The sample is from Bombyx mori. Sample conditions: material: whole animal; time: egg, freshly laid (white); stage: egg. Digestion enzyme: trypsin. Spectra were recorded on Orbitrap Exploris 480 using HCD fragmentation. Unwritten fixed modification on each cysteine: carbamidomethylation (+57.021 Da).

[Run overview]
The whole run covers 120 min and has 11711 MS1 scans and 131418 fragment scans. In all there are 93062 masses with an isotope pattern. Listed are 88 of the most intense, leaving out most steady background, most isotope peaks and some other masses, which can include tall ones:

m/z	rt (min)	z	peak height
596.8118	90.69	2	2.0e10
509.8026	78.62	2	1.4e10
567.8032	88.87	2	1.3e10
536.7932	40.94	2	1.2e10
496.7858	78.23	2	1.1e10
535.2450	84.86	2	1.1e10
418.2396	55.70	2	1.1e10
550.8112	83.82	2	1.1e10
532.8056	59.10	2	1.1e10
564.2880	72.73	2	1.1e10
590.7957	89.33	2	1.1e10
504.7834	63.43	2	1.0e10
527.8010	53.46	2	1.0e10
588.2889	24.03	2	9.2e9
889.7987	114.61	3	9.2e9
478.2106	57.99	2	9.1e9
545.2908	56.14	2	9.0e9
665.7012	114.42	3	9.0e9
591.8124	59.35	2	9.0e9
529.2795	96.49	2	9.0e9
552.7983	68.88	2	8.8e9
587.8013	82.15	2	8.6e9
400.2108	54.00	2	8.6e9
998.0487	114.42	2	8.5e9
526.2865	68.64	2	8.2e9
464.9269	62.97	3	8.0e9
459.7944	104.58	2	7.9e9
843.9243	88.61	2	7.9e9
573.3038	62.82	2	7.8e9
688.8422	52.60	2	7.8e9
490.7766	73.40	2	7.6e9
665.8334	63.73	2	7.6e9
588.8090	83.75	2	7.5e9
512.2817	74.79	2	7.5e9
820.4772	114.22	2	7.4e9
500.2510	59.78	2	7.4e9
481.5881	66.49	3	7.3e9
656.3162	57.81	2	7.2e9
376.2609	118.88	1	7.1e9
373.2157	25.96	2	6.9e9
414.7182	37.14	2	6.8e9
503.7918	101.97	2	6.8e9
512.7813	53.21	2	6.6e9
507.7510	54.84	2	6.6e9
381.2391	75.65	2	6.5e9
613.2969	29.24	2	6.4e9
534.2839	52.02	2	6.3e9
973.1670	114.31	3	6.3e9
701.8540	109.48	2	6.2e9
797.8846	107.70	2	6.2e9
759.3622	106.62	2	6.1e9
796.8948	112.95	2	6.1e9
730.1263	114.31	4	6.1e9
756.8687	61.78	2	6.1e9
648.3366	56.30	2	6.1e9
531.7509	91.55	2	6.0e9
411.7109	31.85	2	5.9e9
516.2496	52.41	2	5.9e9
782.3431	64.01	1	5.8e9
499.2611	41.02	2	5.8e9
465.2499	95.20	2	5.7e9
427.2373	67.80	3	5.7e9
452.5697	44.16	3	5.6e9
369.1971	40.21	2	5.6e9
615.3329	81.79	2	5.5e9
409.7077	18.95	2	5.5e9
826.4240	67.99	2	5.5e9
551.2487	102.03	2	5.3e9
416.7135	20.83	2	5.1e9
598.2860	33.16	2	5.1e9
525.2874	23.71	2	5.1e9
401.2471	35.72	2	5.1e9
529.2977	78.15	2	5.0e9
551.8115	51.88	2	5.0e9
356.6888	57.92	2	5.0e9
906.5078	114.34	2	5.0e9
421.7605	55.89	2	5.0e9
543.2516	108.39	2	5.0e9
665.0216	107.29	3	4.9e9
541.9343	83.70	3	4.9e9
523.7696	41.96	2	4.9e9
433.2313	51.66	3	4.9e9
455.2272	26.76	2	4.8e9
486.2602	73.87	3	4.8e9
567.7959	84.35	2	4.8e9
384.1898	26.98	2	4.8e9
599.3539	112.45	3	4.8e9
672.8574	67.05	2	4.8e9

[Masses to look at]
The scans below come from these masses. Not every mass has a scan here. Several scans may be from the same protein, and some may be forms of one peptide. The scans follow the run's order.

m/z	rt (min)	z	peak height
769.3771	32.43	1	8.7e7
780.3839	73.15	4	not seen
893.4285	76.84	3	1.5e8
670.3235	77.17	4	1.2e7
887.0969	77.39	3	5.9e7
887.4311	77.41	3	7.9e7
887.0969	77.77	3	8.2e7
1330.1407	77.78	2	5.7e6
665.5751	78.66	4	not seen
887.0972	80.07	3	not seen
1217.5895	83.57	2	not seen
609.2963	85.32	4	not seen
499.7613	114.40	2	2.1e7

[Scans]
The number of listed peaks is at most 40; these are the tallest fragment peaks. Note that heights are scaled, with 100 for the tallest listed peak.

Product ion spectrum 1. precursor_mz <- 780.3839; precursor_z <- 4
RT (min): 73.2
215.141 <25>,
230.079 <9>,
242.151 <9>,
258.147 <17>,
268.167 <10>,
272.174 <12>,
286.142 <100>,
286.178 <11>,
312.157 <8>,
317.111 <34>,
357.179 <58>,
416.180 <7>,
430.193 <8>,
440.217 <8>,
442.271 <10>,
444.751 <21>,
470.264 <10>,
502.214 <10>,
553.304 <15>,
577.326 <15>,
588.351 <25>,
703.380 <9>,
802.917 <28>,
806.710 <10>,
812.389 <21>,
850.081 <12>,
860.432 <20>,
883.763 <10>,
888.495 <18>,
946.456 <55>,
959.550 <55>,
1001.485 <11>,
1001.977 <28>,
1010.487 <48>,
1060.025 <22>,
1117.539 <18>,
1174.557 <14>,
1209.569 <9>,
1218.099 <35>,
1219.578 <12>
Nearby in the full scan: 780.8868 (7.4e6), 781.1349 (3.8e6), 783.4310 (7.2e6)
Best candidate: DGLALTLSNDVQGDDGRPAYGDGKDKTSPR (very high, 99%)
From: Low molecular mass lipoprotein 3 (LP3, Q00802)
Peaks accounted for:
- internal LT, 215.14
- internal ND, 230.08
- internal GLA, 242.15
- a3, 258.15
- internal ALT-H2O, 268.17
- y2, 272.17
- b3, 286.14
- internal ALT, 286.18
- internal SND, 317.11
- b4, 357.18
- internal SNDV, 416.18
- a5, 442.27
- y8++, 444.75
- b5, 470.26
- b6-H2O, 553.30
- y5, 588.35
- y6, 703.38
- y15++, 802.92
- y23+++, 812.39
- y24+++, 850.08
- y16++, 860.43
- y25+++, 883.76
- y8, 888.50
- y18++, 946.46
- y19-H2O++, 1001.49
- y19-NH3++, 1001.98
- y19++, 1010.49
- y20++, 1060.03
- y21++, 1117.54
- y22++, 1174.56
- y23-NH3++, 1209.57

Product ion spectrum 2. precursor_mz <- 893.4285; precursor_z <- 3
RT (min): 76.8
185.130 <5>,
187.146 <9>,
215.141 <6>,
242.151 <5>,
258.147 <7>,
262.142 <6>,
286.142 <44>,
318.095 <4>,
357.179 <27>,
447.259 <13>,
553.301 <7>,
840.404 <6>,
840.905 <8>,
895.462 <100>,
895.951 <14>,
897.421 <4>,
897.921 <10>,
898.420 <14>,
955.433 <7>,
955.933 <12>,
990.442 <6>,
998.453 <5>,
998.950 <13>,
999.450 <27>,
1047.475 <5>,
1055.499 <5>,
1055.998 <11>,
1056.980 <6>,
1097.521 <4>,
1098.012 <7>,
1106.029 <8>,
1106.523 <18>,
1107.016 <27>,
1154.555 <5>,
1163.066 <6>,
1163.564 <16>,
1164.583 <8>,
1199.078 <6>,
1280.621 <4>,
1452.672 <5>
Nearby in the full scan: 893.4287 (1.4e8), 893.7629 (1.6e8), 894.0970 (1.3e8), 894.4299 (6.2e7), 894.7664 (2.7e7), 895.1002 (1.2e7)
Best candidate: DGLALTLSN(+0.98)DVQGDDGRPAYGDGKDK (very low, 20%); else DGLALTLSNDVQ(+0.98)GDDGRPAYGDGKDK (very low, 10%); else DGLALTLSNDVQGDDGR(+0.98)PAYGDGKDK (very low, 10%); else something else (low, 60%)
Positional isomers that this scan does not fully resolve.
From: Low molecular mass lipoprotein 3 (LP3, Q00802), if the peptide is right
Peaks accounted for under the best match:
- internal GLA, 242.15
- a3, 258.15
- y2, 262.14
- b3, 286.14
- internal SN(+0.98)D, 318.10
- b4, 357.18
- y4, 447.26
- b6-H2O, 553.30

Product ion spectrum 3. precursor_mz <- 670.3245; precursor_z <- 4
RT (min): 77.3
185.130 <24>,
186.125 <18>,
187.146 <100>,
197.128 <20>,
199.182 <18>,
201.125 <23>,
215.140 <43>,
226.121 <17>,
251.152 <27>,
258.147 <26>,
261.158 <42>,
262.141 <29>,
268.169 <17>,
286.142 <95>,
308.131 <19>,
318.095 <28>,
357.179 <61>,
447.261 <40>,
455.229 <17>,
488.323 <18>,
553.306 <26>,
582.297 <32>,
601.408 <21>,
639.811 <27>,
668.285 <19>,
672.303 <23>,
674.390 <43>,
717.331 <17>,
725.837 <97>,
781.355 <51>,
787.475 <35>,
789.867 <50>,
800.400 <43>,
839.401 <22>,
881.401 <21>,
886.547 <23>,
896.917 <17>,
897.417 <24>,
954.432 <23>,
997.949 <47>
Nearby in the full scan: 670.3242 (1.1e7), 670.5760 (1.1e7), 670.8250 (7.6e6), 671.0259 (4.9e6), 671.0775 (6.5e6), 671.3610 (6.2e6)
Relative to scan 1, the neutral mass is about 440.24 Da lighter. The peaks in common include scan 1's b3 and b4. Shifted by that mass, divided by the ion's charge: scan 1's y22++ to 954.43 (y18++ here).
Best candidate: DGLALTLSN(+0.98)DVQGDDGRPAYGDGKDK (high, 90%)
From: Low molecular mass lipoprotein 3 (LP3, Q00802)
Peaks accounted for:
- internal LA, 185.13
- internal GK, 186.13
- internal LT-CO, 187.15
- internal LT-H2O, 197.13
- internal LS, 201.13
- internal LT, 215.14
- a3, 258.15
- y2, 262.14
- b3, 286.14
- internal SN(+0.98)D, 318.10
- b4, 357.18
- y4, 447.26
- b6-H2O, 553.31
- y11++, 582.30
- y12++, 639.81
- y14-NH3++, 717.33
- y14++, 725.84
- y15-NH3++, 781.36
- y15++, 789.87
- y16++, 839.40
- y17++, 896.92
- y17++ 13C, 897.42
- y18++, 954.43
- y19++, 997.95

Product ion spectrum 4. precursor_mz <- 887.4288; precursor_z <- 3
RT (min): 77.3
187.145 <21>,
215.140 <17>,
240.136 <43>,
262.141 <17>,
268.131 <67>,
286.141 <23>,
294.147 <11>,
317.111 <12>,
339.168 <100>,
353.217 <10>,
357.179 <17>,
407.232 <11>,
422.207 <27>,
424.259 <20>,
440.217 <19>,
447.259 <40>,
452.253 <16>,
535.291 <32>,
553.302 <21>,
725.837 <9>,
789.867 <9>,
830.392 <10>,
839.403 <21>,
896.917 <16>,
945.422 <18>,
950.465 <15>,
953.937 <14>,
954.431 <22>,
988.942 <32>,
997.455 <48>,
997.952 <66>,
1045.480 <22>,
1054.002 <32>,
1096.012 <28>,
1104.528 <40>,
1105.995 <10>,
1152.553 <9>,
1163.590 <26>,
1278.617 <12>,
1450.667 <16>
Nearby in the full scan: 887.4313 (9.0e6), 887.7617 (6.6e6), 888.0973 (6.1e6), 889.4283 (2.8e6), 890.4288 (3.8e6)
Best candidate: unassigned

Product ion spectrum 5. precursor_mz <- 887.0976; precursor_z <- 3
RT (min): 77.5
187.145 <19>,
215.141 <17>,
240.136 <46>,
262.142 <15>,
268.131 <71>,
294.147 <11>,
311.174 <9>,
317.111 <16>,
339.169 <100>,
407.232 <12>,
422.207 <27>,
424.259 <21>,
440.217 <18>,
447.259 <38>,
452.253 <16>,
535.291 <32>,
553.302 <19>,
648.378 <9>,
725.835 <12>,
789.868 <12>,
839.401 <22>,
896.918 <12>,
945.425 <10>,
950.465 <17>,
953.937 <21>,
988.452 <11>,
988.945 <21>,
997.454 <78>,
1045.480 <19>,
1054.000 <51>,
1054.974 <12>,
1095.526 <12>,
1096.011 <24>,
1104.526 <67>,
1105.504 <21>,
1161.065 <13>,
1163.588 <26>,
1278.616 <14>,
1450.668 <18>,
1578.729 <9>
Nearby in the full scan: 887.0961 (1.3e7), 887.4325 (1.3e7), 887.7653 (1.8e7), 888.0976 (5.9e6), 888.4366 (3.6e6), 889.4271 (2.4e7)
Relative to scan 3, the neutral mass is about 19.00 Da lighter. The peaks in common include scan 3's y2, y4, y14++, y15++, y16++ and y17++.
Best candidate: D(-18.01)GLALTLSNDVQGDDGRPAYGDGKDK (high, 85%); else something else (very low, 15%)
From: Low molecular mass lipoprotein 3 (LP3, Q00802)
Peaks accounted for:
- internal LT-CO, 187.15
- internal LT, 215.14
- a3, 240.14
- y2, 262.14
- b3, 268.13
- a4, 311.17
- internal SND, 317.11
- b4, 339.17
- a5, 424.26
- y4, 447.26
- b5, 452.25
- b6-H2O, 535.29
- b6, 553.30
- b7-H2O, 648.38
- y14++, 725.84
- y15++, 789.87
- y16++, 839.40
- y17++, 896.92
- y18-NH3++, 945.43
- y9, 950.47
- y18++, 953.94
- y19-H2O++, 988.45
- y19-NH3++, 988.95
- y19++, 997.45
- y20-NH3++, 1045.48
- y20++, 1054.00
- y21-NH3++, 1096.01
- y21++, 1104.53
- y22++, 1161.07
- y11, 1163.59
- y12, 1278.62
- y14, 1450.67
- y15, 1578.73

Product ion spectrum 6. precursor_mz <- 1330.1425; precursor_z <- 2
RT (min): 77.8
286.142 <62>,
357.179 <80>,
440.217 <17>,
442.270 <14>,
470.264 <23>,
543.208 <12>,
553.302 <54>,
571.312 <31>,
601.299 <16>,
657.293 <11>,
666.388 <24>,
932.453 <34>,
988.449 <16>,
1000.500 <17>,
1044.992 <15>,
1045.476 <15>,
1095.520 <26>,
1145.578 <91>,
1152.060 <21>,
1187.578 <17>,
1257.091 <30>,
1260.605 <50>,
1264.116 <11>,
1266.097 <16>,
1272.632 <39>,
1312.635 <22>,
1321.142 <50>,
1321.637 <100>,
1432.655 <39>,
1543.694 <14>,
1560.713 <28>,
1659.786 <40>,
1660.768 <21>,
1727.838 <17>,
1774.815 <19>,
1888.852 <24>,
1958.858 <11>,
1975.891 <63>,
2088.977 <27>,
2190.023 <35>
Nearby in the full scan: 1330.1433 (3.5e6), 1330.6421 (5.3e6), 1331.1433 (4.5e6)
Best candidate: DGLALTLSNDVQGDDGRPAYGD(-18.01)GKDK (very low, 10%); else DGLALTLSNDVQGDDGRPAYGDGKD(-18.01)K (very low, 10%); else something else (moderate, 80%)
Positional isomers that this scan does not fully resolve.
From: Low molecular mass lipoprotein 3 (LP3, Q00802), if the peptide is right
Peaks accounted for under the best match:
- b3, 286.14
- b4, 357.18
- a5, 442.27
- b5, 470.26
- b6-H2O, 553.30
- b6, 571.31
- y6, 601.30
- b7-H2O, 666.39
- y9, 932.45
- y19++, 988.45
- b10, 1000.50
- y20++, 1044.99
- y21++, 1095.52
- y11, 1145.58
- y22++, 1152.06
- y23++, 1187.58
- b25++, 1257.09
- y12, 1260.61
- y25-NH3++, 1264.12
- y25++, 1272.63
- precursor-H2O++, 1321.14
- precursor-NH3++, 1321.64
- y14, 1432.66
- y15-NH3, 1543.69
- y15, 1560.71
- y16, 1659.79
- b17, 1727.84
- y17, 1774.82
- y18, 1888.85
- y19-NH3, 1958.86
- y19, 1975.89
- y20, 2088.98
- y21, 2190.02

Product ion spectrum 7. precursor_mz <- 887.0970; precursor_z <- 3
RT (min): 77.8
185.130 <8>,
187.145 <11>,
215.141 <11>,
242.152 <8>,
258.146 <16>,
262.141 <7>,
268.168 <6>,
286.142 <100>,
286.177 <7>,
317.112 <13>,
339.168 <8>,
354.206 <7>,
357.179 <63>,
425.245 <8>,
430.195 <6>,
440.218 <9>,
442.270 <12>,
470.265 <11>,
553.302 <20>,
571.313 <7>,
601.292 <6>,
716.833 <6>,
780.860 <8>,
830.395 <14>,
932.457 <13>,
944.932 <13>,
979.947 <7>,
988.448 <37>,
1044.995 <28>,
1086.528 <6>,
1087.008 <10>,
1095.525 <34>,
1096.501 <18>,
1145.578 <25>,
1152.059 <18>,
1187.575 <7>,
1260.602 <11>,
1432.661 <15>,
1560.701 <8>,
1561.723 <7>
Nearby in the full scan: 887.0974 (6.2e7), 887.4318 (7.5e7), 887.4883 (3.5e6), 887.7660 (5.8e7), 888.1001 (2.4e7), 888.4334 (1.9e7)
Relative to scan 3, the neutral mass is about 19.00 Da lighter. Recurring here: that scan's b3, b4 and y2. Shifted by that mass, divided by the ion's charge: scan 3's y18++ to 944.93, y19++ to 988.45.
Best candidate: DGLALTLSNDVQGDDGRPAYGD(-18.01)GKDK (moderate, 80%); else DGLALTLSNDVQGDDGRPAYGDGKD(-18.01)K (very low, 5%); else something else (very low, 15%)
Positional isomers that this scan does not fully resolve.
From: Low molecular mass lipoprotein 3 (LP3, Q00802)
Peaks accounted for under the best match:
- internal LA, 185.13
- internal LT-CO, 187.15
- internal LT, 215.14
- internal GLA, 242.15
- a3, 258.15
- y2, 262.14
- internal ALT-H2O, 268.17
- b3, 286.14
- internal ALT, 286.18
- internal SND, 317.11
- b4-H2O, 339.17
- b4, 357.18
- internal LSND, 430.20
- a5, 442.27
- b5, 470.27
- b6-H2O, 553.30
- b6, 571.31
- y6, 601.29
- y14++, 716.83
- y15++, 780.86
- y16++, 830.40
- y9, 932.46
- y18++, 944.93
- y19++, 988.45
- y20++, 1045.00
- y21-NH3++, 1087.01
- y21++, 1095.53
- y11, 1145.58
- y22++, 1152.06
- y23++, 1187.58
- y12, 1260.60
- y14, 1432.66
- y15, 1560.70

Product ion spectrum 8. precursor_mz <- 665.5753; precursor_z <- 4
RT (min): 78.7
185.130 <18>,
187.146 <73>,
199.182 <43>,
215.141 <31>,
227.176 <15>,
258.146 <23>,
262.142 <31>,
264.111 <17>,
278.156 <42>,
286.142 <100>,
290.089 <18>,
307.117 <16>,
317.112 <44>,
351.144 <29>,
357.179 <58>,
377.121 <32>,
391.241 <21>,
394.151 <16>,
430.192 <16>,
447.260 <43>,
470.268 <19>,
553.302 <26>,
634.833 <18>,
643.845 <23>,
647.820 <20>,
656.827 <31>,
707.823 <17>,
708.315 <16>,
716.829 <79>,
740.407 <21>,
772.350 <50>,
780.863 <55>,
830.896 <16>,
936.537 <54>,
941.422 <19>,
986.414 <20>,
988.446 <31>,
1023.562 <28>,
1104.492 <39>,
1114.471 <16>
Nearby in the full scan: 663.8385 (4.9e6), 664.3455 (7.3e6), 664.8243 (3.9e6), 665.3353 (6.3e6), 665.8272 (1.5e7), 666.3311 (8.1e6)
Best candidate: DGLALTLSNDVQGDD(-18.01)GRPAYGDGKDK (very low, 10%); else DGLALTLSNDVQGD(-18.01)DGRPAYGDGKDK (very low, 10%); else DGLALTLSNDVQGDDGRPAYGD(-18.01)GKDK (very low, 10%); else something else (moderate, 70%)
Positional isomers that this scan does not fully resolve.
From: Low molecular mass lipoprotein 3 (LP3, Q00802), if the peptide is right
Peaks accounted for under the best match:
- internal LA, 185.13
- internal LT-CO, 187.15
- internal LT, 215.14
- a3, 258.15
- y2, 262.14
- b3, 286.14
- internal SND, 317.11
- b4, 357.18
- y4, 447.26
- b5, 470.27
- b6-H2O, 553.30
- y14-H2O++, 707.82
- y14-NH3++, 708.32
- y14++, 716.83
- y15-NH3++, 772.35
- y15++, 780.86
- y19++, 988.45

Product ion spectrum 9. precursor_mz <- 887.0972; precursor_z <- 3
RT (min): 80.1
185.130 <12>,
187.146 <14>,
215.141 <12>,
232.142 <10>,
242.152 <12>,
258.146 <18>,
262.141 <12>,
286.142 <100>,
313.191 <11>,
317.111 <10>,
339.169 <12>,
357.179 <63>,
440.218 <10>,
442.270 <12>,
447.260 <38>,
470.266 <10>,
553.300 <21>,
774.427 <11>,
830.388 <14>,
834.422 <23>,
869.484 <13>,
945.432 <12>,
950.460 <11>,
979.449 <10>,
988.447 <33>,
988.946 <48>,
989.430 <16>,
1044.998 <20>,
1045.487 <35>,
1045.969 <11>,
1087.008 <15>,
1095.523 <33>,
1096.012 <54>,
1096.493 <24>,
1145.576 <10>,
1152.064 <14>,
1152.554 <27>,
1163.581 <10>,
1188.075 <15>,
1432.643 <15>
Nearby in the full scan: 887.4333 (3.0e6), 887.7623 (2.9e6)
Best candidate: DGLALTLSNDVQGDD(-18.01)GRPAYGDGKDK (very low, 20%); else DGLALTLSNDVQGD(-18.01)DGRPAYGDGKDK (very low, 20%); else something else (low, 60%)
Positional isomers that this scan does not fully resolve.
From: Low molecular mass lipoprotein 3 (LP3, Q00802), if the peptide is right
Peaks accounted for under the best match:
- internal LA, 185.13
- internal LT-CO, 187.15
- internal LT, 215.14
- internal GLA, 242.15
- a3, 258.15
- y2, 262.14
- b3, 286.14
- internal SND, 317.11
- b4-H2O, 339.17
- b4, 357.18
- a5, 442.27
- y4, 447.26
- b5, 470.27
- b6-H2O, 553.30
- y16++, 830.39
- y9, 950.46
- y19-H2O++, 979.45
- y19++, 988.45
- y19++ 13C, 988.95
- y20++, 1045.00
- y21-NH3++, 1087.01
- y21++, 1095.52
- y11-H2O, 1145.58
- y22++, 1152.06
- y11, 1163.58
- y14, 1432.64

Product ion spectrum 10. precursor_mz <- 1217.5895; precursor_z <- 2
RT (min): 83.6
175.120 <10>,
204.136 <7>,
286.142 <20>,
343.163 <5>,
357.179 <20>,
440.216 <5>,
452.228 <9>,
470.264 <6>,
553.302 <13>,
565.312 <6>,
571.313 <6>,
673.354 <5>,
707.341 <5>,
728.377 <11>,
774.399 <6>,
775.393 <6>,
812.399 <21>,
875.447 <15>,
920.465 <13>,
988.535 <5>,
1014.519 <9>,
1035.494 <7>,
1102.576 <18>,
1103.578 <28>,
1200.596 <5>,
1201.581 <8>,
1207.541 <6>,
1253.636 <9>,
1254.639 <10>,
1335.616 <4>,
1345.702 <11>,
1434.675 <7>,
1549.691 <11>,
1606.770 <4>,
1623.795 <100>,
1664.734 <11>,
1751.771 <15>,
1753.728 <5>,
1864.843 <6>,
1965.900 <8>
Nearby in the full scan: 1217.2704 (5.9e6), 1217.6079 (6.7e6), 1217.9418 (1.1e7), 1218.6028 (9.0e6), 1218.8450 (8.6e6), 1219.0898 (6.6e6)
Against scan 1, this peptide measures about 684.34 Da lighter. Recurring here: that scan's b3, b4 and b5.
Best candidate: DGLALTLSNDVQGDDGRPAYGDGK (very high, 99%)
From: Low molecular mass lipoprotein 3 (LP3, Q00802)
Peaks accounted for:
- y2, 204.14
- b3, 286.14
- internal DVQ, 343.16
- b4, 357.18
- b5, 470.26
- b6-H2O, 553.30
- b6, 571.31
- y7, 707.34
- y9, 920.47
- y10, 1035.49
- y12, 1207.54
- y14, 1434.68
- y15, 1549.69

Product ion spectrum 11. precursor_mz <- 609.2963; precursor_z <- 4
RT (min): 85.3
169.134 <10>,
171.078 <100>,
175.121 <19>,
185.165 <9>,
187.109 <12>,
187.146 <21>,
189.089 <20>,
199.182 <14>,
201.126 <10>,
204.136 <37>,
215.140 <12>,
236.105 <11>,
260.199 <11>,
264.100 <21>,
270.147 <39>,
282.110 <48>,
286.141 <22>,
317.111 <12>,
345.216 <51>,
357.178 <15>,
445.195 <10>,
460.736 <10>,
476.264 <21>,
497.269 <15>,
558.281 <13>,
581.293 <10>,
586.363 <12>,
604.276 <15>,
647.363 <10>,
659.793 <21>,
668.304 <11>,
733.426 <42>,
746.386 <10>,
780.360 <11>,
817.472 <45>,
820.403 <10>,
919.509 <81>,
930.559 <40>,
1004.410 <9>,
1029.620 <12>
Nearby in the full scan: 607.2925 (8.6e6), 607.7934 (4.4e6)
Same neutral mass as scan 10, in a different charge state, but 2 min later. The peaks in common include that scan's b3, b4 and y2.
Best candidate: DGLALTLSNDVQGDDGRPAYGDGK (high, 90%)
From: Low molecular mass lipoprotein 3 (LP3, Q00802)
Peaks accounted for:
- y2-NH3, 187.11
- y2, 204.14
- b3, 286.14
- b4, 357.18
- y9++, 460.74
- y12++, 604.28
- y13-NH3++, 659.79
- y13++, 668.30

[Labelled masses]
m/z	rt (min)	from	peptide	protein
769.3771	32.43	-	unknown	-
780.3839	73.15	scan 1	DGLALTLSNDVQGDDGRPAYGDGKDKTSPR	LP3
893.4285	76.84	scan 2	DGLALTLSN(+0.98)DVQGDDGRPAYGDGKDK (only a guess)	LP3, if the peptide is right
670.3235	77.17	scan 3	DGLALTLSN(+0.98)DVQGDDGRPAYGDGKDK	LP3
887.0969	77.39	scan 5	D(-18.01)GLALTLSNDVQGDDGRPAYGDGKDK	LP3
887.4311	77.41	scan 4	unknown	-
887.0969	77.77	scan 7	DGLALTLSNDVQGDDGRPAYGD(-18.01)GKDK (site uncertain)	LP3
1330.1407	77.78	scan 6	DGLALTLSNDVQGDDGRPAYGD(-18.01)GKDK (only a guess)	LP3, if the peptide is right
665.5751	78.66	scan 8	DGLALTLSNDVQGDD(-18.01)GRPAYGDGKDK (only a guess)	LP3, if the peptide is right
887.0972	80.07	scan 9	DGLALTLSNDVQGDD(-18.01)GRPAYGDGKDK (only a guess)	LP3, if the peptide is right
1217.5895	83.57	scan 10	DGLALTLSNDVQGDDGRPAYGDGK	LP3
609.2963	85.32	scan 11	DGLALTLSNDVQGDDGRPAYGDGK	LP3
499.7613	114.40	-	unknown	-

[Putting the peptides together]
- Scans 1, 3, 5, 7, 10 and 11: 3 peptides of Low molecular mass lipoprotein 3 (LP3, Q00802). These scans cover residues 114-143 of its 256 residues. Scans 2, 6, 8 and 9 may belong here too.